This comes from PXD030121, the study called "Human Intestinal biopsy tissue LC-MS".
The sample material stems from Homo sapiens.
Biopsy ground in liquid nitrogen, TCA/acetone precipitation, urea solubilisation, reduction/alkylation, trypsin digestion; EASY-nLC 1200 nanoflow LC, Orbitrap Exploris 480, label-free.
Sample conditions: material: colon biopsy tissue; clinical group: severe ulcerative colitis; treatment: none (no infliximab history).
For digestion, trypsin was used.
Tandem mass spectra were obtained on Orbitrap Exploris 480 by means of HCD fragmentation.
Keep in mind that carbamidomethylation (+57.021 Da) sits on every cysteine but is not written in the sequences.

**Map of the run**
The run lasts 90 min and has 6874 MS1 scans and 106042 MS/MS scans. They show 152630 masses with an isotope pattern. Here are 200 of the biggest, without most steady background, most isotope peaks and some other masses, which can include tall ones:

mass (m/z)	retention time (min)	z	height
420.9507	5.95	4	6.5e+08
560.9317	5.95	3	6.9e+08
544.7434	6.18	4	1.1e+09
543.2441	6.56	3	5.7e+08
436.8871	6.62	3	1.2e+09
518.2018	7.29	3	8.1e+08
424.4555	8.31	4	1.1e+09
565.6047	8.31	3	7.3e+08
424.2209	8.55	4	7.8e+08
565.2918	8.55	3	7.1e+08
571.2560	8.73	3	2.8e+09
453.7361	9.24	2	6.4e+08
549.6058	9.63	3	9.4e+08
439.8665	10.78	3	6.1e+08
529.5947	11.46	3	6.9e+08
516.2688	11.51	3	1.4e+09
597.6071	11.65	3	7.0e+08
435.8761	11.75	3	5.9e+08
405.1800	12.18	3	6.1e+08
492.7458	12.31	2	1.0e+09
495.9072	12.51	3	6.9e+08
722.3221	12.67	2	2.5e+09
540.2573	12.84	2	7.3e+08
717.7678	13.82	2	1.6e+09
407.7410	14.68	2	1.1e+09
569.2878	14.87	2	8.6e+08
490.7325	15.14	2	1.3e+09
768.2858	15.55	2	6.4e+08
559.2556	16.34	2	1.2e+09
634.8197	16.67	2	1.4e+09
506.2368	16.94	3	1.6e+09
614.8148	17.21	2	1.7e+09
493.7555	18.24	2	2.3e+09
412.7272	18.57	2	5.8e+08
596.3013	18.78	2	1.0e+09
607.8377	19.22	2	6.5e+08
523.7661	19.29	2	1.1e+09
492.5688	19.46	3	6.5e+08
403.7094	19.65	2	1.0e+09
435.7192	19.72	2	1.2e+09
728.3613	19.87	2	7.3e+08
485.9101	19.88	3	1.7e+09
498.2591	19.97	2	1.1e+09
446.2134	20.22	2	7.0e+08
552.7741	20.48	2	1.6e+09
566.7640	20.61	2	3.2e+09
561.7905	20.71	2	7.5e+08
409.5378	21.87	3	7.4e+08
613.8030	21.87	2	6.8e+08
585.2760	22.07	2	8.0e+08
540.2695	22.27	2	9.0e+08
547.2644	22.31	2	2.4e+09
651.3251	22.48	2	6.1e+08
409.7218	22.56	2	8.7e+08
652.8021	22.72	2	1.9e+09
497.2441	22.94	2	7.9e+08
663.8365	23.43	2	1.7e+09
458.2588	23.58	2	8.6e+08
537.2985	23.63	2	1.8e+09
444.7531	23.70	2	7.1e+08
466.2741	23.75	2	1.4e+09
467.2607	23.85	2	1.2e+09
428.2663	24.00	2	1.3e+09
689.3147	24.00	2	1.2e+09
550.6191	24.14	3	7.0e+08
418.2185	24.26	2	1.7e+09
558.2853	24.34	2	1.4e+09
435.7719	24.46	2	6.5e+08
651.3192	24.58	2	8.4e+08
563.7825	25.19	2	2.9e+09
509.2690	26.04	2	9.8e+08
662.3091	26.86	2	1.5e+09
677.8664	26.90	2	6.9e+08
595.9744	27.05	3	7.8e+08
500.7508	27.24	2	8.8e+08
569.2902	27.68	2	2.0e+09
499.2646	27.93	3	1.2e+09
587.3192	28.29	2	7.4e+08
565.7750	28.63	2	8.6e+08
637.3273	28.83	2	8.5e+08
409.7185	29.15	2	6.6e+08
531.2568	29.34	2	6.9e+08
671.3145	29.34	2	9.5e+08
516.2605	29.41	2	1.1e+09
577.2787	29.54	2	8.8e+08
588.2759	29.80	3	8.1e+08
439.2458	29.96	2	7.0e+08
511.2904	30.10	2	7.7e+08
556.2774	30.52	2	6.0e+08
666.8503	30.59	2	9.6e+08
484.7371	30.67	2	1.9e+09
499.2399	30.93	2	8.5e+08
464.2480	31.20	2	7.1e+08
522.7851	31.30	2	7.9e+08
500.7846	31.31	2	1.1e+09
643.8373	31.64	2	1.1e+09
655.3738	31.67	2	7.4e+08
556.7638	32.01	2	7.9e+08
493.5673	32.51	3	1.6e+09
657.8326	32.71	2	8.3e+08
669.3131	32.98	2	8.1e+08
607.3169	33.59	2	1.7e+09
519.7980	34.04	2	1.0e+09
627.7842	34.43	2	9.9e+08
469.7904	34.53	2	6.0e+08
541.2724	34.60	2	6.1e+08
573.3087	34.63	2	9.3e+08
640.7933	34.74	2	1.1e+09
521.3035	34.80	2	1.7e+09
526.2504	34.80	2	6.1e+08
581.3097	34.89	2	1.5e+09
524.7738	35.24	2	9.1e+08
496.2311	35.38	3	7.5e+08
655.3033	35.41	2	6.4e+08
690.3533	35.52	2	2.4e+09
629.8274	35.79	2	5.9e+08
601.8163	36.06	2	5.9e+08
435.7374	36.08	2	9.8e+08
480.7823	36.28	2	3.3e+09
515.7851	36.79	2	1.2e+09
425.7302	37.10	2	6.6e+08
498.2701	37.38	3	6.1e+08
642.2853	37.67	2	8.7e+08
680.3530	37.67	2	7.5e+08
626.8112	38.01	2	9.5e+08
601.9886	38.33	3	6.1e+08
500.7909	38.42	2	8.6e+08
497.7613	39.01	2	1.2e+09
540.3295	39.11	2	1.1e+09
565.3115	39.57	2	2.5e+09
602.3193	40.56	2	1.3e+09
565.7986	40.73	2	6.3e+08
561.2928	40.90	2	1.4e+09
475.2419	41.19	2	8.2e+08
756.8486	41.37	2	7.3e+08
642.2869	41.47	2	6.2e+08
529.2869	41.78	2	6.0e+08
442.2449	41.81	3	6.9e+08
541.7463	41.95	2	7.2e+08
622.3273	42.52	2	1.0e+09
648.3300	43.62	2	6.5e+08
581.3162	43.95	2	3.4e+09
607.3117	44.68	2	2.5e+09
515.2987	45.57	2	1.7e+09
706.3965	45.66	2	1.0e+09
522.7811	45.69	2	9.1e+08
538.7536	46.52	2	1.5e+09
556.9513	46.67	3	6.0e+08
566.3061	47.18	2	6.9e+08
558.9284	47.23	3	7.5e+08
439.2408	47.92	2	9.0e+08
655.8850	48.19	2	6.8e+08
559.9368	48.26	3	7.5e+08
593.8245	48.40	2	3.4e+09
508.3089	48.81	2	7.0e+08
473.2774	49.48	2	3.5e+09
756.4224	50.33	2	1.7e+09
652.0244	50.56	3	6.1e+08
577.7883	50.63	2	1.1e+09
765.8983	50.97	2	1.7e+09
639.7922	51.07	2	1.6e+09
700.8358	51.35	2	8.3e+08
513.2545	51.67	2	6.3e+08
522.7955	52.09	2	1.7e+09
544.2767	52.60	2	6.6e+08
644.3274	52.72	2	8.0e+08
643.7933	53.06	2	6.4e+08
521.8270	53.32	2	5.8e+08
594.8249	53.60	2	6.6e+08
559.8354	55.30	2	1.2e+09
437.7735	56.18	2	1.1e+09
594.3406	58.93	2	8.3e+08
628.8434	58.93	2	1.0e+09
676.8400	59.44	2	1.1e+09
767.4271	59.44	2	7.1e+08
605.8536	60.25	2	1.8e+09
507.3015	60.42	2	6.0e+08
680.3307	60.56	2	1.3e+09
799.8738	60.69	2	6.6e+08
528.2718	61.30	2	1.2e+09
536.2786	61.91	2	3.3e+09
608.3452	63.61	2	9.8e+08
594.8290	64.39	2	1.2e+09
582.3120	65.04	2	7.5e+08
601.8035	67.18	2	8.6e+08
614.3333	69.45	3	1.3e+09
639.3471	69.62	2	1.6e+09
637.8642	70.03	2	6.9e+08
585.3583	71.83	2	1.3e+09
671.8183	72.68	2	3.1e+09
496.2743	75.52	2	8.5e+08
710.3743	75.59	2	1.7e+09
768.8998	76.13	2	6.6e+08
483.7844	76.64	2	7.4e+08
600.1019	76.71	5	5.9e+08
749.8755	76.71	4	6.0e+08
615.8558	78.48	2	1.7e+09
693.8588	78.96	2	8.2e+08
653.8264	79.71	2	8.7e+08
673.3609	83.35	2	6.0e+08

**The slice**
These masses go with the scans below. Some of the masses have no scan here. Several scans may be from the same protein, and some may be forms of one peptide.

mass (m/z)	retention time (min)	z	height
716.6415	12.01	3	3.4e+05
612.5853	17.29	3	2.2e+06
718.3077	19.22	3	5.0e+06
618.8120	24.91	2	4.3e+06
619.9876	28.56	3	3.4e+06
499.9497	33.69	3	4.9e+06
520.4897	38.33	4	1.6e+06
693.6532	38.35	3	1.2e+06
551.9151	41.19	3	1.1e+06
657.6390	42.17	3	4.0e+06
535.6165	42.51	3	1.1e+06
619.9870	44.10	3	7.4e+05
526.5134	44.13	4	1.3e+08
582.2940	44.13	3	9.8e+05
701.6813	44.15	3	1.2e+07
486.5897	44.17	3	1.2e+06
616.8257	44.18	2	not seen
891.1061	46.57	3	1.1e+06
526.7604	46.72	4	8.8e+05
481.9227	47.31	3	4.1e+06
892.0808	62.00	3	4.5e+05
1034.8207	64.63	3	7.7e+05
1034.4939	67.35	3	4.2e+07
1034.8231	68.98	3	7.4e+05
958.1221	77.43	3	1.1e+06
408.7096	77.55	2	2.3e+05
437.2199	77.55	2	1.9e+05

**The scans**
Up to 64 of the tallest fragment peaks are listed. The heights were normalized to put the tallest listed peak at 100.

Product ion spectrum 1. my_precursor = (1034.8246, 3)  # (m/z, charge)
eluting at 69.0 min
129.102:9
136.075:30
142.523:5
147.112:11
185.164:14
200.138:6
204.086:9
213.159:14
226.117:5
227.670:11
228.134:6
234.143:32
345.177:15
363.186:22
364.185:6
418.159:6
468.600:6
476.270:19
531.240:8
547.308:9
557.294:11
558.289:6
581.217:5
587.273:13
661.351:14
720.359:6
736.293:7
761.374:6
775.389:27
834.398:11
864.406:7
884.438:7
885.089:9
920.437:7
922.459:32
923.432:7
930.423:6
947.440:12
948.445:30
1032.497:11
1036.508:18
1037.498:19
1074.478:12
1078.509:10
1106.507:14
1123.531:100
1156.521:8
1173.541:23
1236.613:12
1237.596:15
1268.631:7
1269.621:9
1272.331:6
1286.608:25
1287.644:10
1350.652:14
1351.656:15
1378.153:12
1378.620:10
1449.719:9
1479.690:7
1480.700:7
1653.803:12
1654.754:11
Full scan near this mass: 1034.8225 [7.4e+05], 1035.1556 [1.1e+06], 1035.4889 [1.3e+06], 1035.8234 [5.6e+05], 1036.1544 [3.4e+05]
Best hit: VITN[Deamidated]QYNNPAGLYSSENISNFNNALESK - highly likely or VITNQ[Deamidated]YNNPAGLYSSENISNFNNALESK - less likely
The peaks do not settle the modification site.
From: PDZ and LIM domain protein 1 (PDLIM1, O00151)
Identified fragments, assuming the first:
y10: 1123.531
y2: 234.143
y8: 922.459
b8: 948.445
immonium Y: 136.075
y7: 775.389
b11: 1173.541
y3: 363.186
y4: 476.270
y9: 1036.508
y12 iso1: 1351.656
y3-H2O: 345.177
a2: 185.164
b2: 213.159
y10-NH3: 1106.507
y12: 1350.652
y6: 661.351
y11: 1236.613
b7: 834.398
y1: 147.112
b5: 557.294
y1-H2O: 129.102
y5: 547.308
b13: 1449.719
b12-NH3: 1269.621
b11-NH3: 1156.521
y13 iso1: 1480.700
a8: 920.437
b12-H2O: 1268.631
y13: 1479.690
int NI: 228.134
b8-H2O: 930.423
int NI-CO: 200.138
b6: 720.359
int LYS: 364.185
int PAG: 226.117

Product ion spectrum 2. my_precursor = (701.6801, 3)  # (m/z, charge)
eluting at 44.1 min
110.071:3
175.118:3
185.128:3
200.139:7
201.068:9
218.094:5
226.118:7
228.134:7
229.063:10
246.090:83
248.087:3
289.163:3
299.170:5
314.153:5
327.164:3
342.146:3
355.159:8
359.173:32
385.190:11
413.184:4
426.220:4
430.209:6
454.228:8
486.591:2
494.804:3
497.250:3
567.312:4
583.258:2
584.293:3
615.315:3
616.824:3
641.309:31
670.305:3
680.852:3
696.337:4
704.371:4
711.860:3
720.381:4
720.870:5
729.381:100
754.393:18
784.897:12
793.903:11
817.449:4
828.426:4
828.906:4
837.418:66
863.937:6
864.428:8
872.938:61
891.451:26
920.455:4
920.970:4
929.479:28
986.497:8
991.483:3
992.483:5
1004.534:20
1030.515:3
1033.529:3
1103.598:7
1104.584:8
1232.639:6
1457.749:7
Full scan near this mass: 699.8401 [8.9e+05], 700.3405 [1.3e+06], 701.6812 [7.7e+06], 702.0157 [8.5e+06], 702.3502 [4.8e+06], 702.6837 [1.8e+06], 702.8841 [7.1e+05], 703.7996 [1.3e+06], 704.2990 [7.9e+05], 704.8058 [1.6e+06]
Best hit: MNLASEPQEVLHIGSAHNR - almost certain
From: PDZ and LIM domain protein 1 (PDLIM1, O00151)
Identified fragments:
y13 2+: 729.381
b2: 246.090
y15 2+: 837.418
y16 2+: 872.938
b3: 359.173
y6: 641.309
y17 2+: 929.479
y8: 891.451
y9: 1004.534
y7: 754.393
y14-H2O 2+: 784.897
y14 2+: 793.903
b2-NH3: 229.063
y18 2+: 986.497
int EPQ: 355.159
int PQEV: 454.228
y16-NH3 2+: 864.428
y10: 1103.598
int NL: 228.134
y13: 1457.749
int PQ: 226.118
int NL-CO: 200.139
b4: 430.209
y11: 1232.639
y16-H2O 2+: 863.937
y13-NH3 2+: 720.870
int NLA: 299.170
a2: 218.094
int PQEVL: 567.312
y17-NH3 2+: 920.970
y15-NH3 2+: 828.906
int PQEVLH: 704.371
b4-NH3: 413.184
y13-H2O 2+: 720.381
y3: 426.220
y5: 584.293
y12 2+: 680.852
y4: 497.250
y1: 175.118
b3-NH3: 342.146
immonium H: 110.071
y2: 289.163
y11 2+: 616.824
int LA: 185.128

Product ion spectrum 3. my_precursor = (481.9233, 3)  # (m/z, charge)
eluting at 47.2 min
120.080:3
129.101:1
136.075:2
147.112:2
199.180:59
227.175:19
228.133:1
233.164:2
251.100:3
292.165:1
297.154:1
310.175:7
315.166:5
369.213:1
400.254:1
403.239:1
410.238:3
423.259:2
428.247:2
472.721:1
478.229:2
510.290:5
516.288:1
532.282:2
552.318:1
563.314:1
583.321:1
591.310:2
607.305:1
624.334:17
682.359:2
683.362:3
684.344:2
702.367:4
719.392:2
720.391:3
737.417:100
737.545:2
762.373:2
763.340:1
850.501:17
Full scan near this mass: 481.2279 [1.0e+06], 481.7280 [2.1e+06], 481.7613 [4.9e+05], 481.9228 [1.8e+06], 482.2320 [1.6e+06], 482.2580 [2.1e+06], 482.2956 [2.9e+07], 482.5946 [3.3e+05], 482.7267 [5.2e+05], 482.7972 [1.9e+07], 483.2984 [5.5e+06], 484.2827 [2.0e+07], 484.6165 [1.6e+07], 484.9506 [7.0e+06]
Best hit: VWSPLVTEEGK[Carbamyl]R - about even
From: PDZ and LIM domain protein 1 (PDLIM1, O00151), if the peptide is right
Identified fragments:
y4: 532.282
y6: 762.373
b5: 583.321
y3: 403.239

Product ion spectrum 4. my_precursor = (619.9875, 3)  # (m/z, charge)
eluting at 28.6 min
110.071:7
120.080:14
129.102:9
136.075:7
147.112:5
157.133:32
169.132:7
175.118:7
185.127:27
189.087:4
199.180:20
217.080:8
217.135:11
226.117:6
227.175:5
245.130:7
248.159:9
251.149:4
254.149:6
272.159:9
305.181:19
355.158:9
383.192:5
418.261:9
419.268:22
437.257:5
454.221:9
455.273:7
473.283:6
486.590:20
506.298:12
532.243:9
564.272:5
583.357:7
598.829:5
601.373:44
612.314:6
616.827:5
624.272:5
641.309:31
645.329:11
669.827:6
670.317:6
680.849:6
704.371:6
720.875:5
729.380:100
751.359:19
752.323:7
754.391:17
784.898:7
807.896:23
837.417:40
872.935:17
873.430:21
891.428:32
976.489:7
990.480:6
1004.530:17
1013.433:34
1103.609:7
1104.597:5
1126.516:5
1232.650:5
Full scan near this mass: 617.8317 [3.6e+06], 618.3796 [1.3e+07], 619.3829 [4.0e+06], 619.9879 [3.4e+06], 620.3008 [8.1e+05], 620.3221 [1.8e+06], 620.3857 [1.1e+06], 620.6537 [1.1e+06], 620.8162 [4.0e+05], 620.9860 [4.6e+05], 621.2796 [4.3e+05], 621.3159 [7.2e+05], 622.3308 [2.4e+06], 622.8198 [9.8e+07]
Relative to scan 2, this peptide measures about 245.08 Da lighter. Recurring here: that scan's y9, y10, y11, y11 2+, y12 2+, y13 2+, y15 2+ and y16 2+. Shifted by that mass: scan 2's b4 to 185.127 (b2 here).
Best hit: LASEPQEVLHIGSAHNR - almost certain
From: PDZ and LIM domain protein 1 (PDLIM1, O00151)
Identified fragments:
y13 2+: 729.380
y15 2+: 837.417
a2: 157.133
y6: 641.309
b2: 185.127
y16 2+ iso1: 873.430
y7: 754.391
y9: 1004.530
y16 2+: 872.935
b3: 272.159
int EPQ: 355.158
int SE: 217.080
immonium H: 110.071
y1: 175.118
y14-H2O 2+: 784.898
y10: 1103.609
int PQEVLH: 704.371
int PQ: 226.117
b3-H2O: 254.149
y12 2+: 680.849
b4-H2O: 383.192
y11: 1232.650
y11 2+: 616.827
int SE-CO: 189.087
int LH: 251.149

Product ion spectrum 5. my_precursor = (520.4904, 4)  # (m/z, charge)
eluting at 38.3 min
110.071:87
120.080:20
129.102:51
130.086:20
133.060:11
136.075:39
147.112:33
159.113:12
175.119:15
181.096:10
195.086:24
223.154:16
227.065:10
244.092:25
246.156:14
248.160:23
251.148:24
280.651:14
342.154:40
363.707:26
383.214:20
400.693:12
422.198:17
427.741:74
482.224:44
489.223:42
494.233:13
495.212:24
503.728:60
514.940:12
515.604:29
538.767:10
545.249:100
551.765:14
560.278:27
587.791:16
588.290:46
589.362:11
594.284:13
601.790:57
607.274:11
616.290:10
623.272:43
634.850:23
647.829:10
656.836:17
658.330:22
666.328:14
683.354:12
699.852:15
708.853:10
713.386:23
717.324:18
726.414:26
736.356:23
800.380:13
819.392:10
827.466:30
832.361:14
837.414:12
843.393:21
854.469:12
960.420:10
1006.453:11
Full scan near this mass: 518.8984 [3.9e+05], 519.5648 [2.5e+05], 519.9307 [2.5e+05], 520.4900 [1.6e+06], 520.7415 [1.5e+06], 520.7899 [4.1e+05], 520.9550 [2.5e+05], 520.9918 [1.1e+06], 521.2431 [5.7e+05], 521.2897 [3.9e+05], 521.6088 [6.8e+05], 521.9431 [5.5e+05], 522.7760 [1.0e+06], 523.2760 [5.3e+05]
Best hit: GHFFVEDQIYCEK[Carbamyl]HAR - highly likely
From: PDZ and LIM domain protein 1 (PDLIM1, O00151)
Identified fragments:
immonium H: 110.071
y7 2+: 503.728
b5: 588.290
b4: 489.223
b3: 342.154
immonium Y: 136.075
y8 2+: 560.278
y7-NH3 2+: 495.212
b2: 195.086
y6: 843.393
y3: 383.214
immonium F: 120.080
b6: 717.324
y6 2+: 422.198
y1: 175.119
b7: 832.361
y8-NH3 2+: 551.765
y5-NH3: 666.328
y2: 246.156
y5: 683.354
y7: 1006.453
b8: 960.420

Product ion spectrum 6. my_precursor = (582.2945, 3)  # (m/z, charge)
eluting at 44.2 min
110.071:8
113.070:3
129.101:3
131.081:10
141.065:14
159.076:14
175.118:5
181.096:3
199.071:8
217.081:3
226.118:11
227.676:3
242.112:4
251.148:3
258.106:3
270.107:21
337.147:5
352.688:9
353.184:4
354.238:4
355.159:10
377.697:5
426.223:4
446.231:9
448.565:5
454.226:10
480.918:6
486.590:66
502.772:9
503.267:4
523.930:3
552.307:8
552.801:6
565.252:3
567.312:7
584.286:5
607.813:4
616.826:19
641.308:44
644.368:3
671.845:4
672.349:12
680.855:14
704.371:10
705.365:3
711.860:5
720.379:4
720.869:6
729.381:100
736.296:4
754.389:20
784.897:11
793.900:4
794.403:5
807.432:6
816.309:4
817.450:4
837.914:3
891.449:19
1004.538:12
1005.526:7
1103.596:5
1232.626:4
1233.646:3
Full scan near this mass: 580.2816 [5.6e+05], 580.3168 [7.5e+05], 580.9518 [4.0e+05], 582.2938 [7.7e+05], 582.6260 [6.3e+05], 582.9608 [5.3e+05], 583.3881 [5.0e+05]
Relative to scan 4, the neutral mass is about 113.08 Da lighter. Recurring here: scan 4's y6, y7, y9, y10, y11, y11 2+, y12 2+ and y13 2+. Shifted by that mass: that scan's b3 to 159.076 (b2 here).
Best hit: ASEPQEVLHIGSAHNR - almost certain
From: PDZ and LIM domain protein 1 (PDLIM1, O00151)
Identified fragments:
y13 2+: 729.381
y13 3+: 486.590
y6: 641.308
b3-H2O: 270.107
y7: 754.389
y8: 891.449
y11 2+: 616.826
b2-H2O: 141.065
b2: 159.076
y12 2+: 680.855
y9: 1004.538
y12-NH3 2+: 672.349
int PQ: 226.118
y14-H2O 2+: 784.897
int EPQ: 355.159
int PQEVLH: 704.371
int PQEV: 454.226
a2: 131.081
y8 2+: 446.231
y9 2+: 502.772
int SE-H2O: 199.071
immonium H: 110.071
y10 2+: 552.307
int PQEVL: 567.312
y13-NH3 2+: 720.869
y14 2+ iso1: 794.403
y10: 1103.596
y1: 175.118
int EPQ-H2O: 337.147
y7 2+: 377.697
y5: 584.286
y13-H2O 2+: 720.379
y12-H2O 2+: 671.845
y11: 1232.626
y11-H2O 2+: 607.813
y14 2+: 793.900
y3: 426.223
int SE: 217.081
int LH: 251.148
int QE: 258.106

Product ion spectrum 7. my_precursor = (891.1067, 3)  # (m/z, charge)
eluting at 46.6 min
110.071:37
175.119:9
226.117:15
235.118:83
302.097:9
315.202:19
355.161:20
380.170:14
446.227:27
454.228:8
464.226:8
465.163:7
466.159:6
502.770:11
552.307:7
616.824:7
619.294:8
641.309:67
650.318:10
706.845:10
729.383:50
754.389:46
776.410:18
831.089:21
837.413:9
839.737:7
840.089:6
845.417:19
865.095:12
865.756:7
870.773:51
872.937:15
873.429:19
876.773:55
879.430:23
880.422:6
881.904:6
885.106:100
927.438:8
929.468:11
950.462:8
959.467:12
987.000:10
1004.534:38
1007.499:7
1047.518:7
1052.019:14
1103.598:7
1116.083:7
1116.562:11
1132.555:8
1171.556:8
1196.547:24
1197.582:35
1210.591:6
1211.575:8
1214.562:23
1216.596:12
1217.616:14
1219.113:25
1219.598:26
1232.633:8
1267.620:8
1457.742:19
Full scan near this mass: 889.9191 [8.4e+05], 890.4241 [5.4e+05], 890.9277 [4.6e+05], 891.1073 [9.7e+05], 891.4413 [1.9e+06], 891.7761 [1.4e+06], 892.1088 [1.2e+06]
Best hit: no peptide assigned

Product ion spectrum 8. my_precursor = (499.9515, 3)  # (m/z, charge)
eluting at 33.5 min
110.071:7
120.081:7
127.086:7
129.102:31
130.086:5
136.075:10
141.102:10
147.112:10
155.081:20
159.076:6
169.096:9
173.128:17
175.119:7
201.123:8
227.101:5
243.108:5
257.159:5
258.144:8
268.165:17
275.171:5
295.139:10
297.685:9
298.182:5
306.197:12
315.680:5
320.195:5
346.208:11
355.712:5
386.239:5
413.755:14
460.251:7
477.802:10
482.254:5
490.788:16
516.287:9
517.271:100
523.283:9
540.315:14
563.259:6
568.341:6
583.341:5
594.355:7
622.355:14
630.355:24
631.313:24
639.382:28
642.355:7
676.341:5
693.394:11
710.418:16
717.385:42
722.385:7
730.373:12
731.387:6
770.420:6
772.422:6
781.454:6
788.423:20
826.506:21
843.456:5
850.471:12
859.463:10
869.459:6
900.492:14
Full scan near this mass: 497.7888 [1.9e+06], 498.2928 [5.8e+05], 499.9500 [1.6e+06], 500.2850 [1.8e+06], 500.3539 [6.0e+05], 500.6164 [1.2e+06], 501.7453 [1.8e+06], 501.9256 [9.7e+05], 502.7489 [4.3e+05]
Best hit: no reliable match

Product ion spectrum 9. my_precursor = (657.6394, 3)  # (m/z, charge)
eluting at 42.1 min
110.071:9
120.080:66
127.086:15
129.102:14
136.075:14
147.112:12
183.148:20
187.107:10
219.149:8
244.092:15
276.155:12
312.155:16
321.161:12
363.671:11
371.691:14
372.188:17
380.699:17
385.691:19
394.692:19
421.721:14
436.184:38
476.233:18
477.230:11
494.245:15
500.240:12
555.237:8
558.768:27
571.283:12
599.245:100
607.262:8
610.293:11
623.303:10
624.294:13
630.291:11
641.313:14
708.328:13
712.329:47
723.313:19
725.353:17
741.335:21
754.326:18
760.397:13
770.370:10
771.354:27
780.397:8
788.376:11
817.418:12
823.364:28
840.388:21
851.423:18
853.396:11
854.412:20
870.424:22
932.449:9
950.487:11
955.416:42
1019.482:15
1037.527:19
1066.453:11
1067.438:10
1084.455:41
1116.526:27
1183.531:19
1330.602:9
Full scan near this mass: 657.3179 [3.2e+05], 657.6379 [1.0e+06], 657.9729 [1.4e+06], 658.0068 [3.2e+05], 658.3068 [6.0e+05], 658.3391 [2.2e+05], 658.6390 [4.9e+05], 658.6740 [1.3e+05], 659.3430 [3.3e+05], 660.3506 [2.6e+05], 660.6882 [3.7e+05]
Best hit: QK[Carbamyl]GHFFVEDQIYCEK - highly likely
From: PDZ and LIM domain protein 1 (PDLIM1, O00151)
Identified fragments:
y4: 599.245
immonium F: 120.080
y5: 712.329
y7: 955.416
y8: 1084.455
y3: 436.184
y6-NH3: 823.364
b6-NH3: 771.354
b7-NH3: 870.424
y6: 840.388
y9: 1183.531
b6-H2O 2+: 385.691
b6 2+: 394.692
b4-H2O: 476.233
b5-H2O 2+: 312.155
b4: 494.245
int DQ: 244.092
immonium Y: 136.075
y1-H2O: 129.102
b5: 641.313
b5-NH3: 624.294
y2: 276.155
b5 2+: 321.161
b8-NH3 2+: 500.240
y1: 147.112
y8-H2O: 1066.453
b6: 788.376
b10 2+: 630.291
b5-H2O: 623.303
y8-NH3: 1067.438
b6-H2O: 770.370
immonium H: 110.071
y10: 1330.602

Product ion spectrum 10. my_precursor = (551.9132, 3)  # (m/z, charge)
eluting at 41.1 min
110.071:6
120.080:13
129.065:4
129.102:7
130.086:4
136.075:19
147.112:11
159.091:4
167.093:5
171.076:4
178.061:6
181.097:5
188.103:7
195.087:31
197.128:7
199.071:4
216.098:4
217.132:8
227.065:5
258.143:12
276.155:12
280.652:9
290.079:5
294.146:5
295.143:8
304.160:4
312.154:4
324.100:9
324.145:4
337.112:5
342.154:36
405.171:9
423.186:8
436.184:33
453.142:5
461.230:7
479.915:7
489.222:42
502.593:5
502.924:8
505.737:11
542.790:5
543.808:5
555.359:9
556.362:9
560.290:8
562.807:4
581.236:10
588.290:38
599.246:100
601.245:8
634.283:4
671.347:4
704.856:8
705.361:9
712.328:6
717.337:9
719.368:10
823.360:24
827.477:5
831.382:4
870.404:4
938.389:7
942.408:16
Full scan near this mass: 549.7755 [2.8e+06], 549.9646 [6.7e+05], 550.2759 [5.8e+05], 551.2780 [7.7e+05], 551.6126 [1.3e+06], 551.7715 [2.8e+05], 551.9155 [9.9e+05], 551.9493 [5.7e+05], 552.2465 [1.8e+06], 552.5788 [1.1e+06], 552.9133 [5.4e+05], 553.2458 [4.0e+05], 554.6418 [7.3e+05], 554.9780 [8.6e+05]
Against scan 9, the neutral mass is about 317.18 Da lighter. Recurring here: scan 9's y1, y2, y3, y4 and y5.
Best hit: GHFFVED[Dehydrated]QIYCEK - more likely than not or GHFFVE[Dehydrated]DQIYCEK - less likely
The peaks do not settle the modification site.
From: PDZ and LIM domain protein 1 (PDLIM1, O00151)
Identified fragments, assuming the first:
y4: 599.246
b4: 489.222
b5: 588.290
b3: 342.154
y3: 436.184
b2: 195.087
y6-NH3: 823.360
immonium Y: 136.075
b8: 942.408
immonium F: 120.080
y2-H2O: 258.143
y2: 276.155
y1: 147.112
y4-H2O: 581.236
b6: 717.337
int YC: 324.100
int FF: 295.143
y1-H2O: 129.102
a4: 461.230
immonium H: 110.071
y5: 712.328
int YCE: 453.142
int CE: 290.079
a2: 167.093
int ED[Dehydrated]: 227.065
y1-NH3: 130.086
b3-H2O: 324.145
int ED[Dehydrated]-CO: 199.071

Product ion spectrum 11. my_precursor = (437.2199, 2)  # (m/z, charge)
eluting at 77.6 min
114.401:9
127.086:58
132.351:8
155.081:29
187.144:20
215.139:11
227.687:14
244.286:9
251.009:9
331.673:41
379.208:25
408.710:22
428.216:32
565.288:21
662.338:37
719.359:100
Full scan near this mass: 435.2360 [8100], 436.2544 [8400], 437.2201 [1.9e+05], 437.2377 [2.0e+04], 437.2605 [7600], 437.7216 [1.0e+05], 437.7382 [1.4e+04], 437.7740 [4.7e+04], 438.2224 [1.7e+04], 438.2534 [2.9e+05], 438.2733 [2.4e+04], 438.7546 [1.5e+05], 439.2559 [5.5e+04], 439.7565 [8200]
Best hit: GPGPWGFR - almost certain
From: PDZ and LIM domain protein 1 (PDLIM1, O00151) (or a close relative)
Identified fragments:
y6: 719.359
a2: 127.086
y5 2+: 331.673
y5: 662.338
precursor-H2O 2+: 428.216
b2: 155.081
y3: 379.208
y7 2+: 408.710
y4: 565.288

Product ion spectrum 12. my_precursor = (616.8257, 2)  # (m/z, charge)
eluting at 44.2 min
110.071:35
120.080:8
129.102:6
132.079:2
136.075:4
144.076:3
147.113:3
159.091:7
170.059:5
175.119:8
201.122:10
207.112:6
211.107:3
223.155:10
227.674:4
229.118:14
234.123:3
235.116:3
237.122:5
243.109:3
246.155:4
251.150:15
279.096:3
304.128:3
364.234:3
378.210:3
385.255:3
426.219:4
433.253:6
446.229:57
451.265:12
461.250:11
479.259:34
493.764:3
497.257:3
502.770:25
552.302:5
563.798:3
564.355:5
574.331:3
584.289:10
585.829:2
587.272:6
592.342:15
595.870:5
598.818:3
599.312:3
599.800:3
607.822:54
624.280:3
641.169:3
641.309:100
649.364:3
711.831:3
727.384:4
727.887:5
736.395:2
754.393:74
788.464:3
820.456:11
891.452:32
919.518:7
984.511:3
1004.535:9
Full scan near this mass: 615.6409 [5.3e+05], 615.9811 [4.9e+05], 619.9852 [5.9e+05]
Against scan 6, the neutral mass is about 512.22 Da lighter. The peaks in common include scan 6's y5, y6, y7, y8, y8 2+, y9, y9 2+ and y10 2+.
Best hit: EVLHIGSAHNR - almost certain
From: PDZ and LIM domain protein 1 (PDLIM1, O00151)
Identified fragments:
y6: 641.309
y7: 754.393
y8 2+: 446.229
precursor-H2O 2+: 607.822
immonium H: 110.071
b4: 479.259
y8: 891.452
y9 2+: 502.770
int LH: 251.150
b5: 592.342
b2: 229.118
a4: 451.265
b4-H2O: 461.250
a2: 201.122
y5: 584.289
int LH-CO: 223.155
y9: 1004.535
y1: 175.119
y10 2+: 552.302
y3: 426.219
b6: 649.364
b5-H2O: 574.331
y4: 497.257
b2-H2O: 211.107
int LHI: 364.234
y9-H2O 2+: 493.764
y6-NH3: 624.280
b7: 736.395

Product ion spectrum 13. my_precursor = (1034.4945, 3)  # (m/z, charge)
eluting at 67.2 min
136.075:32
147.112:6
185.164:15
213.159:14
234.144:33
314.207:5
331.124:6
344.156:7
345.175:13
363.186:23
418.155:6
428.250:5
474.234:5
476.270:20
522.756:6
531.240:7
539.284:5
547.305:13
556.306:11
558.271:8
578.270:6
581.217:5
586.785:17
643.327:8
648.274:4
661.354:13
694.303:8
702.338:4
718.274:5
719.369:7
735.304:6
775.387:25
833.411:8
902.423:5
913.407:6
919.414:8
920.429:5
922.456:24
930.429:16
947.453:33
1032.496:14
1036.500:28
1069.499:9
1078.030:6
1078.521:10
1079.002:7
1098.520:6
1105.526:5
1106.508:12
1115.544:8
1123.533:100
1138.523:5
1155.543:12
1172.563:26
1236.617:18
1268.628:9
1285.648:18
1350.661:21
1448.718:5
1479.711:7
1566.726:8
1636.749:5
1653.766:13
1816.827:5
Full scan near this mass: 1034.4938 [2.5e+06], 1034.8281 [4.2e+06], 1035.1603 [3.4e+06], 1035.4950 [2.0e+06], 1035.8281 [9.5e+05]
Against scan 1, the neutral mass is about 0.99 Da lighter. Shared peaks include that scan's y6, y7, y8, y9, y10, y11, y12 and y13. Moved by the same mass: scan 1's b5 to 556.306, b6 to 719.369, b7 to 833.411, b8 to 947.453, b11 to 1172.563.
Best hit: VITNQYNNPAGLYSSENISNFNNALESK - almost certain
From: PDZ and LIM domain protein 1 (PDLIM1, O00151)
Identified fragments:
y10: 1123.533
y2: 234.144
b8: 947.453
immonium Y: 136.075
y9: 1036.500
b11: 1172.563
y7: 775.387
y8: 922.456
y3: 363.186
y12: 1350.661
y4: 476.270
b12: 1285.648
y11: 1236.617
b8-NH3: 930.429
a2: 185.164
b2: 213.159
y3-H2O: 345.175
y15: 1653.766
y6: 661.354
y5: 547.305
y10-NH3: 1106.508
b11-NH3: 1155.543
b5: 556.306
y20-NH3 2+: 1069.499
b12-NH3: 1268.628
y14: 1566.726
b10: 1115.544
b7: 833.411
int TNQ: 344.156
b6: 719.369
y13: 1479.711
b10-NH3: 1098.520
int SSEN: 418.155
int SEN: 331.124
y1: 147.112
y10-H2O: 1105.526
b5-NH3: 539.284
b13: 1448.718
y15-NH3: 1636.749
y16: 1816.827
b4: 428.250
b3: 314.207
b6-NH3: 702.338

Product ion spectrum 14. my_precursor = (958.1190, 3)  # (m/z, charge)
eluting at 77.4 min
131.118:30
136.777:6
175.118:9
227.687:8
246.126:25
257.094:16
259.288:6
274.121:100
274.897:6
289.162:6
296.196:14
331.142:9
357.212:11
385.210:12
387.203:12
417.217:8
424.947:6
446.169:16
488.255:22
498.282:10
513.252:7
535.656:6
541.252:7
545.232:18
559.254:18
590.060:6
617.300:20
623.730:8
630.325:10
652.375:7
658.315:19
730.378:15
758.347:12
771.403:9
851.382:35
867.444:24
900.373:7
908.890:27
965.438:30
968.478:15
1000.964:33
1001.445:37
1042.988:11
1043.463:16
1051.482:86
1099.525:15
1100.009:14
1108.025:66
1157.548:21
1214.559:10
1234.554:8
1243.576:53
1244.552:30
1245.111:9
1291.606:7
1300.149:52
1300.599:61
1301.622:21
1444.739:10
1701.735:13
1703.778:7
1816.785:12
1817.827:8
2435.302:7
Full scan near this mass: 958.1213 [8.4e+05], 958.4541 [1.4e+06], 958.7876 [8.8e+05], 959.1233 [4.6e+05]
Best hit: LCIGDVITAIDGENTSNMTHLEAQNR - almost certain
From: PDZ and LIM domain protein 1 (PDLIM1, O00151)
Identified fragments:
b2: 274.121
y19 2+: 1051.482
y20 2+: 1108.025
y11: 1300.599
y23 2+: 1243.576
y15 2+: 851.382
y18 2+: 1000.964
y17 2+: 965.438
y16 2+: 908.890
a2: 246.126
y7: 867.444
y4: 488.255
y21 2+: 1157.548
y5: 617.300
b6: 658.315
b5: 559.254
int CIGD: 446.169
y8: 968.478
y6: 730.378
y9: 1099.525
y15: 1701.735
b3: 387.203
y13 2+: 758.347
y16: 1816.785
a6: 630.325
int CIG: 331.142
b7: 771.403
y1: 175.118
y3: 417.217
y23-H2O 2+: 1234.554
y24-NH3 2+: 1291.606
y16-NH3 2+: 900.373
b5-H2O: 541.252
y2: 289.162

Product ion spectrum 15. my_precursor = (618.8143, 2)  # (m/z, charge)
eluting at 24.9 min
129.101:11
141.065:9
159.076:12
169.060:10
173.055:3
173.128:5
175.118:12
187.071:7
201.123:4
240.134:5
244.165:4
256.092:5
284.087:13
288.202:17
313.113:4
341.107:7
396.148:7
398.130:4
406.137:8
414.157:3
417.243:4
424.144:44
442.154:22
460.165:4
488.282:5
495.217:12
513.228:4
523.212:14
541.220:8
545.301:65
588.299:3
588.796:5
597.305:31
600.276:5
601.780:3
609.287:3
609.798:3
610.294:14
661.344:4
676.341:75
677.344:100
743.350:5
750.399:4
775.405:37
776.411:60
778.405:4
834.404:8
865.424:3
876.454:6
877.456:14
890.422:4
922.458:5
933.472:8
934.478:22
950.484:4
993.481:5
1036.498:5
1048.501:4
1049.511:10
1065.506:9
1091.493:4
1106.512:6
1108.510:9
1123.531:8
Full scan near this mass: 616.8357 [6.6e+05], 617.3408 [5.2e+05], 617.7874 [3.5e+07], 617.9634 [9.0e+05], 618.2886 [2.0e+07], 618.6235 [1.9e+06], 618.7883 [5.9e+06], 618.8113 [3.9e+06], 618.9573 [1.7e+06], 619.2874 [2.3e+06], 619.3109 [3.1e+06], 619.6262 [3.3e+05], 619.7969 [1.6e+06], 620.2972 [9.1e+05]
Relative to scan 13, the neutral mass is about 1864.85 Da lighter. Recurring here: that scan's y6, y8, y9 and y10.
Best hit: ISNFNNALESK - more likely than not
From: PDZ and LIM domain protein 1 (PDLIM1, O00151), if the peptide is right
Identified fragments:
precursor-NH3 2+: 610.294
y1-H2O: 129.101
y10: 1123.531
y10-NH3: 1106.512
y9: 1036.498
y8: 922.458
a2: 173.128
b7-H2O: 743.350
b2: 201.123
y6: 661.344
precursor-H2O 2+: 609.798

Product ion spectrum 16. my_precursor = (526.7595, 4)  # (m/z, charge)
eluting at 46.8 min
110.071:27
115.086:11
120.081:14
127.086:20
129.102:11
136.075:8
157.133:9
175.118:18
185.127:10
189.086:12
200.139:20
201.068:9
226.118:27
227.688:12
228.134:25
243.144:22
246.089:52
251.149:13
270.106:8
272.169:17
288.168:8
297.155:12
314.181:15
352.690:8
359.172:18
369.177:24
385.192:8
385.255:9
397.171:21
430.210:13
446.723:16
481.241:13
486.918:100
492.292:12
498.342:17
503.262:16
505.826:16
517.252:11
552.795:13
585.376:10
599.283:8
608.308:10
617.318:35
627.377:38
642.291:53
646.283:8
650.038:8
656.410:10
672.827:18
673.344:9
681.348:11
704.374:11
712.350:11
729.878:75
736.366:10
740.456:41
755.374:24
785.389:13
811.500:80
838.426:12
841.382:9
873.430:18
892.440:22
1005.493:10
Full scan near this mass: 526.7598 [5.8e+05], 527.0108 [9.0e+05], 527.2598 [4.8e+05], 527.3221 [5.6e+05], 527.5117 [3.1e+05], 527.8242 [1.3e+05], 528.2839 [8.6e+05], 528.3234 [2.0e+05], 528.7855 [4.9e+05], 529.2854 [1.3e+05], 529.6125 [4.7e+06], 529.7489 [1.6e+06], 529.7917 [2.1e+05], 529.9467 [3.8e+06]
Relative to scan 2, the neutral mass is about 0.99 Da heavier. Shared peaks include scan 2's b2, b3, b4 and y1. Shifted by that mass, divided by the ion's charge: that scan's y6 to 642.291, y7 to 755.374, y8 to 892.440, y11 2+ to 617.318, y12 2+ to 681.348.
Best hit: MNLASEPQEVLHIGSAHN[Deamidated]R - highly likely
From: PDZ and LIM domain protein 1 (PDLIM1, O00151)
Identified fragments:
y13 3+: 486.918
y13 2+: 729.878
y6: 642.291
b2: 246.089
y11 2+: 617.318
int PQ: 226.118
immonium H: 110.071
int NL: 228.134
y7: 755.374
y8: 892.440
int NL-CO: 200.139
y16 2+: 873.430
b3: 359.172
y1: 175.118
y12-NH3 2+: 672.827
y8 2+: 446.723
y9 2+: 503.262
b4: 430.210
y14-H2O 2+: 785.389
y10 2+: 552.795
int LH: 251.149
y12 2+: 681.348
int PQEVLH: 704.374
int LA: 185.127
y11-H2O 2+: 608.308
int LA-CO: 157.133
b6: 646.283

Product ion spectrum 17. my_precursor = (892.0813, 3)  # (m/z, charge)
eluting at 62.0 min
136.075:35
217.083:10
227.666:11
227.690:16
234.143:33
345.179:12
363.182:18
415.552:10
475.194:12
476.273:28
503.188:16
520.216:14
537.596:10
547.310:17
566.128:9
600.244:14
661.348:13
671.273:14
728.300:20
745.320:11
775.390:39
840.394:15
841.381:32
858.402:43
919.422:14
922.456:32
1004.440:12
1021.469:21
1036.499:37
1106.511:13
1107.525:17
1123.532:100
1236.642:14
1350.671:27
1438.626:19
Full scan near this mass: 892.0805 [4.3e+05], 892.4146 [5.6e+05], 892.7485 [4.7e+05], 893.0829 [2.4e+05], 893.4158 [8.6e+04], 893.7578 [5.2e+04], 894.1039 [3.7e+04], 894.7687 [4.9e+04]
Relative to scan 13, this peptide measures about 427.24 Da lighter. Recurring here: scan 13's y5, y6, y7, y8, y9, y10, y11 and y12. Moved by the same mass: that scan's b8 to 520.216 (b4 here), b11 to 745.320 (b7 here), b12 to 858.402 (b8 here), b13 to 1021.469 (b9 here).
Best hit: QYNNPAGLYSSENISNFNNALESK - almost certain
From: PDZ and LIM domain protein 1 (PDLIM1, O00151)
Identified fragments:
y10: 1123.532
b8: 858.402
y7: 775.390
y9: 1036.499
immonium Y: 136.075
y2: 234.143
y8: 922.456
b8-NH3: 841.381
y4: 476.273
y12: 1350.671
b9: 1021.469
b7-NH3: 728.300
b13: 1438.626
y3: 363.182
y5: 547.310
b4-NH3: 503.188
b8-H2O: 840.394
y11: 1236.642
b6-NH3: 671.273
b4: 520.216
b5-NH3: 600.244
y6: 661.348
y10-NH3: 1106.511
b9-NH3: 1004.440
y3-H2O: 345.179
b7: 745.320
int SE: 217.083

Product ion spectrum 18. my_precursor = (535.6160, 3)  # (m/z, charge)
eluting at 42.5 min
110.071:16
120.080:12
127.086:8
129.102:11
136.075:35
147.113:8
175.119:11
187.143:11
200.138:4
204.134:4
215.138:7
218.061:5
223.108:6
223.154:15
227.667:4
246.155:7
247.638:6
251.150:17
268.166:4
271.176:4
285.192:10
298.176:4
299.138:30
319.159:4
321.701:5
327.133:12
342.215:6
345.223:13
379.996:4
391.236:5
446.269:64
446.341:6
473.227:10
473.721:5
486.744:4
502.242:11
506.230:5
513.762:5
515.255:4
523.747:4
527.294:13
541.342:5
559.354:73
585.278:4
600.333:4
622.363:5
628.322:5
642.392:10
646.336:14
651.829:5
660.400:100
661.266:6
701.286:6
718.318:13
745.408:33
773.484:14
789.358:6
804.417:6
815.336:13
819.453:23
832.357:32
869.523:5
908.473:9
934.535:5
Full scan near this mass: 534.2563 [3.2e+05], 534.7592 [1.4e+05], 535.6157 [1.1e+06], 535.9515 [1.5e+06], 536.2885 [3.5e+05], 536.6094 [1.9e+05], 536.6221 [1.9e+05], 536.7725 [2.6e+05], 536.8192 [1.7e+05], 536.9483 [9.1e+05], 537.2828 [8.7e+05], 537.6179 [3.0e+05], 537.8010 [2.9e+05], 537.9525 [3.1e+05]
Best hit: [Carbamyl]-IKGCTDNLTLTVAR - more likely than not or IK[Carbamyl]GCTDNLTLTVAR - less likely
The peaks do not settle the modification site.
From: PDZ and LIM domain protein 1 (PDLIM1, O00151)
Identified fragments, assuming the first:
y6: 660.400
y5: 559.354
y4: 446.269
b7: 832.357
y7: 773.484
b7-NH3: 815.336
y3: 345.223
b6: 718.318
y1: 175.119
a1: 129.102
b4: 502.242
int LT-CO: 187.143
b2: 285.192
b8 2+: 473.227
y6-H2O: 642.392
int LT: 215.138
y2: 246.155
b6-NH3: 701.286
b3: 342.215
y12-H2O 2+: 651.829
y8-H2O: 869.523
y5-H2O: 541.342
y6-H2O 2+: 321.701
b2-NH3: 268.166
b5-H2O: 585.278
b9 2+: 523.747
y5-H2O 2+: 271.176

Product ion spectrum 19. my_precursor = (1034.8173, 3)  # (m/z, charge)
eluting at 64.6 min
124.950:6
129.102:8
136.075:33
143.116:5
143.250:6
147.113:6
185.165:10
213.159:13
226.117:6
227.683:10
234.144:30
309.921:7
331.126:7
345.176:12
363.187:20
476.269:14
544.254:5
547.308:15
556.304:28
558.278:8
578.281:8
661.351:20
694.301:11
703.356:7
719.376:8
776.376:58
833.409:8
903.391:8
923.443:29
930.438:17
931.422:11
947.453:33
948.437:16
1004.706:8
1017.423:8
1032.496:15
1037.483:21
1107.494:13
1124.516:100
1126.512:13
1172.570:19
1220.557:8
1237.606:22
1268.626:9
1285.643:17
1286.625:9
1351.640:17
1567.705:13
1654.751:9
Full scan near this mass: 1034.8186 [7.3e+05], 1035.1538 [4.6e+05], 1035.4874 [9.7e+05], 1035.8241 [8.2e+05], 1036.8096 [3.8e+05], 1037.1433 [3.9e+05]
The same precursor as scan 1, but 4 min earlier. A modification may sit on another residue here, which would move the fragments between the two sites. Recurring here: that scan's b2, y1, y2, y3, y4, y5 and y6.
Best hit: VITNQYNNPAGLYSSENISNFN[Deamidated]NALESK - highly likely or VITNQYNNPAGLYSSENISNFNN[Deamidated]ALESK - less likely
The peaks do not settle the modification site.
From: PDZ and LIM domain protein 1 (PDLIM1, O00151)
Identified fragments, assuming the first:
y10: 1124.516
y7: 776.376
immonium Y: 136.075
b8: 947.453
y2: 234.144
y8: 923.443
b5: 556.304
y11: 1237.606
y9: 1037.483
y3: 363.187
y6: 661.351
b11: 1172.570
y12: 1351.640
b8-NH3: 930.438
b12: 1285.643
y5: 547.308
y4: 476.269
y21-H2O 2+: 1126.512
b2: 213.159
y14: 1567.705
y10-NH3: 1107.494
y3-H2O: 345.176
a2: 185.165
y15: 1654.751
b12-NH3: 1268.626
y11-NH3: 1220.557
b7: 833.409
b6: 719.376
y1-H2O: 129.102
int SEN: 331.126
int PAG: 226.117
y1: 147.113

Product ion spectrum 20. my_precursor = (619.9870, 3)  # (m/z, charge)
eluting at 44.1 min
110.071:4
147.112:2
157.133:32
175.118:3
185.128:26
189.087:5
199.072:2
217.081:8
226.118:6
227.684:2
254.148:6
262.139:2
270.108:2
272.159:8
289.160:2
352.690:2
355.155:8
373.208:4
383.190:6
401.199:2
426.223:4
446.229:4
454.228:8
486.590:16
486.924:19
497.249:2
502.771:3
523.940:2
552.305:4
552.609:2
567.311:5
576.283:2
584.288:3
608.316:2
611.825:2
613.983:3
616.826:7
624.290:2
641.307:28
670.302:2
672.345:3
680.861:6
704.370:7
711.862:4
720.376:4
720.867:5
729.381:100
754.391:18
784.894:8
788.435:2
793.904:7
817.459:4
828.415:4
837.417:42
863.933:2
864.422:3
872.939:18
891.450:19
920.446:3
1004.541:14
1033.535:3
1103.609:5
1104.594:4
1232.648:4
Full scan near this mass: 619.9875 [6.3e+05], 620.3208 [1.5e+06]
The same precursor as scan 4, but 16 min later. The peaks in common include scan 4's y9, y10, y11, y11 2+, y12 2+, y13 2+, y15 2+ and y16 2+.
Best hit: LASEPQEVLHIGSAHNR - almost certain
From: PDZ and LIM domain protein 1 (PDLIM1, O00151)
Identified fragments:
y13 2+: 729.381
y15 2+: 837.417
a2: 157.133
y6: 641.307
b2: 185.128
y8: 891.450
y16 2+: 872.939
y7: 754.391
y9: 1004.541
int SE: 217.081
int PQEV: 454.228
y14-H2O 2+: 784.894
b3: 272.159
y11 2+: 616.826
int PQEVLH: 704.370
y14 2+: 793.904
int PQ: 226.118
b4-H2O: 383.190
b3-H2O: 254.148
y12 2+: 680.861
y13-NH3 2+: 720.867
y10: 1103.609
int PQEVL: 567.311
int SE-CO: 189.087
y11: 1232.648
y8 2+: 446.229
y15-H2O 2+: 828.415
y13-H2O 2+: 720.376
a4: 373.208
immonium H: 110.071
y10 2+: 552.305
y3: 426.223
y5: 584.288
b13-H2O 2+: 672.345
precursor-H2O 3+: 613.983
y1: 175.118
y16-NH3 2+: 864.422
y9 2+: 502.771
y16-H2O 2+: 863.933
b4: 401.199
int SE-H2O: 199.072
y2: 289.160
y11-NH3 2+: 608.316

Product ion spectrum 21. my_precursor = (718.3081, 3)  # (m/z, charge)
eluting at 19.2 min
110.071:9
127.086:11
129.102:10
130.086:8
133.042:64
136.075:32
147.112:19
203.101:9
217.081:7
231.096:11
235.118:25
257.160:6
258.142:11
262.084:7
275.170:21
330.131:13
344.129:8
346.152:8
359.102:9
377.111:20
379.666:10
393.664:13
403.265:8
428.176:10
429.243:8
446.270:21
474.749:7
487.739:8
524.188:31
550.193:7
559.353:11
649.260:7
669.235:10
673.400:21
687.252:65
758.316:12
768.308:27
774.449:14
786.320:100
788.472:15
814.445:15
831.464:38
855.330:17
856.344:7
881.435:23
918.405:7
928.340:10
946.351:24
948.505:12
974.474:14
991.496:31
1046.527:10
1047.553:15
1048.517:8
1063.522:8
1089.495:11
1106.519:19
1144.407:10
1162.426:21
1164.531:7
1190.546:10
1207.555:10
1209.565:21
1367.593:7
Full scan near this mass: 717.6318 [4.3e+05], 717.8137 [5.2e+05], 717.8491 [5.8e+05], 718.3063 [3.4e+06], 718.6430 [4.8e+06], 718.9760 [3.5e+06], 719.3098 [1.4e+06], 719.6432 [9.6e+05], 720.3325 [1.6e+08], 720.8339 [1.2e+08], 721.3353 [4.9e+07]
Best hit: HPECYVCTDCGTNLK[Carbamyl]QK - highly likely
From: PDZ and LIM domain protein 1 (PDLIM1, O00151)
Identified fragments:
b6: 786.320
b5: 687.252
immonium C(cam): 133.042
y7: 831.464
immonium Y: 136.075
y8: 991.496
b4: 524.188
b6-H2O: 768.308
b2: 235.118
b7: 946.351
b9: 1162.426
y3: 446.270
y5: 673.400
y2: 275.170
int CTD: 377.111
y1: 147.112
y9: 1106.519
y7-NH3: 814.445
y6: 774.449
y8-NH3: 974.474
b6 2+: 393.664
y2-NH3: 258.142
y4: 559.353
y9-NH3: 1089.495
b9-H2O: 1144.407
y1-H2O: 129.102
b7-H2O: 928.340
y10-NH3: 1190.546
int CTD-H2O: 359.102
immonium H: 110.071
b3-H2O: 346.152
y3-NH3: 429.243
b5 2+: 344.129
y1-NH3: 130.086
y8-NH3 2+: 487.739
int PECYV: 649.260
y11: 1367.593
int CT: 262.084
int TD: 217.081
int PECY: 550.193
y2-H2O: 257.160

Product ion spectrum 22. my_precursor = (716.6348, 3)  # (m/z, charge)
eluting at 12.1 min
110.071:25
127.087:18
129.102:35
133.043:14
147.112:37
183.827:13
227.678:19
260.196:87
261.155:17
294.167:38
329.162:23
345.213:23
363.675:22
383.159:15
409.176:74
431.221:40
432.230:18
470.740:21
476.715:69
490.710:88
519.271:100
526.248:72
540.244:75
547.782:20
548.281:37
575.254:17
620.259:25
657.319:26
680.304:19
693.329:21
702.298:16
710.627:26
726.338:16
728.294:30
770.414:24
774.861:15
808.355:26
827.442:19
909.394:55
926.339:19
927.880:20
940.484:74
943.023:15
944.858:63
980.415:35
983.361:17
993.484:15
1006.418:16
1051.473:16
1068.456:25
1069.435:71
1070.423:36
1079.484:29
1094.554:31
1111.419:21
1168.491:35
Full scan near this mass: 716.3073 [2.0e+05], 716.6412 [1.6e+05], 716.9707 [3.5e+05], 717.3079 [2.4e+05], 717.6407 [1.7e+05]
Best hit: HRHPECYVCTDCGTN[Deamidated]LK - almost certain
From: PDZ and LIM domain protein 1 (PDLIM1, O00151)
Identified fragments:
b7 2+: 490.710
y2: 260.196
b8 2+: 540.244
b6 2+: 409.176
y9: 1069.435
b15 2+: 944.858
y8: 909.394
b3: 431.221
b2: 294.167
y1: 147.112
y1-H2O: 129.102
y10: 1168.491
b7: 980.415
b11 2+: 728.294
b8: 1079.484
precursor-H2O 3+: 710.627
y7: 808.355
b5: 657.319
b9 2+: 620.259
immonium H: 110.071
b5 2+: 329.162
y6: 693.329
y15 2+: 927.880
immonium C(cam): 133.043

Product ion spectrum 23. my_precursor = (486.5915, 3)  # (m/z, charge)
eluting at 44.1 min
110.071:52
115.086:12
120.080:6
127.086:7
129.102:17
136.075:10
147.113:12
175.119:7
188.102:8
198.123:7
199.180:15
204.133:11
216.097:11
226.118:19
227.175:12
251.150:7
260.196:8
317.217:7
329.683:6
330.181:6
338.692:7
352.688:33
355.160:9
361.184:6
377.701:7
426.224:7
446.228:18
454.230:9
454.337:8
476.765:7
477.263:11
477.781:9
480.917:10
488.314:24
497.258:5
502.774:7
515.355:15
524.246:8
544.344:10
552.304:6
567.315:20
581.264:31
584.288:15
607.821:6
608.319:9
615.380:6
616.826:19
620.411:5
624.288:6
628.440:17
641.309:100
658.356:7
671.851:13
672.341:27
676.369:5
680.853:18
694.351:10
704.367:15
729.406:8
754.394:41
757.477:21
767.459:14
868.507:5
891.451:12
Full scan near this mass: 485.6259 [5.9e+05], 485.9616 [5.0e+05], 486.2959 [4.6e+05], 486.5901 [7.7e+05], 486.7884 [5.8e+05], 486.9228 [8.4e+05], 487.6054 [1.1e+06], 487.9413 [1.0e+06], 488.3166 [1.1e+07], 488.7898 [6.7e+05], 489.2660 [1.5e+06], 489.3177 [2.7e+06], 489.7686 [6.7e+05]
Against scan 12, this peptide measures about 225.12 Da heavier. The peaks in common include that scan's y4, y5, y6, y7, y8, y8 2+, y9 2+ and y10 2+. Shifted by that mass: that scan's b2 to 454.230 (b4 here), b4 to 704.367 (b6 here).
Best hit: PQEVLHIGSAHNR - almost certain
From: PDZ and LIM domain protein 1 (PDLIM1, O00151)
Identified fragments:
y6: 641.309
immonium H: 110.071
y7: 754.394
b6 2+: 352.688
y12-NH3 2+: 672.341
b5: 567.315
y11 2+: 616.826
b2: 226.118
y8 2+: 446.228
y12 2+: 680.853
b6: 704.367
y5: 584.288
y12-H2O 2+: 671.851
y8: 891.451
int GSA: 216.097
precursor-NH3 3+: 480.917
b4: 454.230
b3: 355.160
y11-NH3 2+: 608.319
a2: 198.123
y1: 175.119
int LH: 251.150
y3: 426.224
y7 2+: 377.701
y9 2+: 502.774
y10 2+: 552.304
y11-H2O 2+: 607.821
y6-NH3: 624.288
y4: 497.258

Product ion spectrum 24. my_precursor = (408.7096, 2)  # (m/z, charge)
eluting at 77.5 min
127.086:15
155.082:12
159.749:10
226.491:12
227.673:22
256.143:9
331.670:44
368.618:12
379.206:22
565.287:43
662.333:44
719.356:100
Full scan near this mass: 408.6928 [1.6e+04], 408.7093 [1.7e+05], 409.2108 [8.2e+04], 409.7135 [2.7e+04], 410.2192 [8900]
Relative to scan 11, this peptide measures about 57.02 Da lighter. The two peak together, so the shorter may have broken off the longer in the ion source. The peaks in common include that scan's y3, y4, y5, y5 2+ and y6.
Best hit: PGPWGFR - almost certain
From: PDZ and LIM domain protein 1 (PDLIM1, O00151) (or a close relative)
Identified fragments:
y6: 719.356
y5 2+: 331.670
y5: 662.333
y4: 565.287
y3: 379.206
a2: 127.086
b2: 155.082

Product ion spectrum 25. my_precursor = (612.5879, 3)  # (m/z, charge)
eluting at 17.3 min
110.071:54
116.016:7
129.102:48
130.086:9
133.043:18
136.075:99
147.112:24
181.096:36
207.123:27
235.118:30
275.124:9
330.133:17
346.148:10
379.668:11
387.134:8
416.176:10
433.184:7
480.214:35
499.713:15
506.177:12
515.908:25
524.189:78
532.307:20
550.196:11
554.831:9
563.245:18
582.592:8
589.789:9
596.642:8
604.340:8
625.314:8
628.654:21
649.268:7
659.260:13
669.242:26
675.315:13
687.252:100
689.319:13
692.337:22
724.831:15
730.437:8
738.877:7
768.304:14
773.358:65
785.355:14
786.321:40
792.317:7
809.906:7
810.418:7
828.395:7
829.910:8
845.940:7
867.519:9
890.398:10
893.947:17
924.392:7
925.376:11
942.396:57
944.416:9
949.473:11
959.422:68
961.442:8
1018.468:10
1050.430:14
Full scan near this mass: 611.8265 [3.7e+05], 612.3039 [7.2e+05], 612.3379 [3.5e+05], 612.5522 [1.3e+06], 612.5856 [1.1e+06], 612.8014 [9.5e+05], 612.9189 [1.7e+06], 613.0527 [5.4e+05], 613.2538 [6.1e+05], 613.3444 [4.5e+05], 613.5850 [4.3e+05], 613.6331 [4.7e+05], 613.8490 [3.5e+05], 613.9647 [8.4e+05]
Best hit: HPECYVCT[Dehydrated]DCGTNLK - about even or HPECYVCTD[Dehydrated]CGTNLK - about even
The peaks do not settle the modification site.
From: PDZ and LIM domain protein 1 (PDLIM1, O00151)
Identified fragments, assuming the first:
b5: 687.252
immonium Y: 136.075
b4: 524.189
immonium H: 110.071
y1-H2O: 129.102
b6: 786.321
b2: 235.118
a2: 207.123
b5-H2O: 669.242
y1: 147.112
y6: 692.337
y5: 532.307
immonium C(cam): 133.043
y9: 1050.430
b6-H2O: 768.304
a5: 659.260
y6-NH3: 675.315
b4-H2O: 506.177
int PECY: 550.196
y8: 890.398
b3-H2O: 346.148
y1-NH3: 130.086
int PEC: 387.134
y13-H2O 2+: 792.317

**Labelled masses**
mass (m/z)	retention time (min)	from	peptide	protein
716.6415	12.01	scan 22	HRHPECYVCTDCGTN[Deamidated]LK	PDLIM1
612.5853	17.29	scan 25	HPECYVCT[Dehydrated]DCGTNLK (site uncertain)	PDLIM1
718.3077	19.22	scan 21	HPECYVCTDCGTNLK[Carbamyl]QK	PDLIM1
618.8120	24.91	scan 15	ISNFNNALESK (uncertain)	PDLIM1, if the peptide is right
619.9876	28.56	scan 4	LASEPQEVLHIGSAHNR	PDLIM1
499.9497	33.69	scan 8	not assigned	-
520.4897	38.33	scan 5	GHFFVEDQIYCEK[Carbamyl]HAR	PDLIM1
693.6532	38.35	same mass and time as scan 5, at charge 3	GHFFVEDQIYCEK[Carbamyl]HAR	PDLIM1
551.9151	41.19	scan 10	GHFFVED[Dehydrated]QIYCEK (site uncertain)	PDLIM1
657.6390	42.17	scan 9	QK[Carbamyl]GHFFVEDQIYCEK	PDLIM1
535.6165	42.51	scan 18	[Carbamyl]-IKGCTDNLTLTVAR (site uncertain)	PDLIM1
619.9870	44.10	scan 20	LASEPQEVLHIGSAHNR	PDLIM1
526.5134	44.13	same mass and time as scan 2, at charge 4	MNLASEPQEVLHIGSAHNR	PDLIM1
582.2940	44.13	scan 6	ASEPQEVLHIGSAHNR	PDLIM1
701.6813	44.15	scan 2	MNLASEPQEVLHIGSAHNR	PDLIM1
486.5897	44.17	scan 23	PQEVLHIGSAHNR	PDLIM1
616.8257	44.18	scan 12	EVLHIGSAHNR	PDLIM1
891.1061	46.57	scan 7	not assigned	-
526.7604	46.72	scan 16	MNLASEPQEVLHIGSAHN[Deamidated]R	PDLIM1
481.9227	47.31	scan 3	VWSPLVTEEGK[Carbamyl]R (only a guess)	PDLIM1, if the peptide is right
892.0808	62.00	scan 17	QYNNPAGLYSSENISNFNNALESK	PDLIM1
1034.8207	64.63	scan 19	VITNQYNNPAGLYSSENISNFN[Deamidated]NALESK (site uncertain)	PDLIM1
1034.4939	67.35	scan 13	VITNQYNNPAGLYSSENISNFNNALESK	PDLIM1
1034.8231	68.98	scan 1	VITN[Deamidated]QYNNPAGLYSSENISNFNNALESK (site uncertain)	PDLIM1
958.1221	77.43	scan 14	LCIGDVITAIDGENTSNMTHLEAQNR	PDLIM1
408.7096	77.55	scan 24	PGPWGFR	PDLIM1 (or a close relative)
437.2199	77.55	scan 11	GPGPWGFR	PDLIM1 (or a close relative)

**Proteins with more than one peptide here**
- Scans 1, 2, 4, 5, 6, 9, 10, 11, 12, 13, 14, 16, 17, 18, 19, 20, 21, 22, 23, 24 and 25: 17 peptides of PDZ and LIM domain protein 1 (PDLIM1, O00151). These scans cover residues 10-17, 44-83, 104-122, 139-166 and 278-312 of its 329 residues. 2 of the peptides could also come from a close relative. Scans 3 and 15 may belong here too.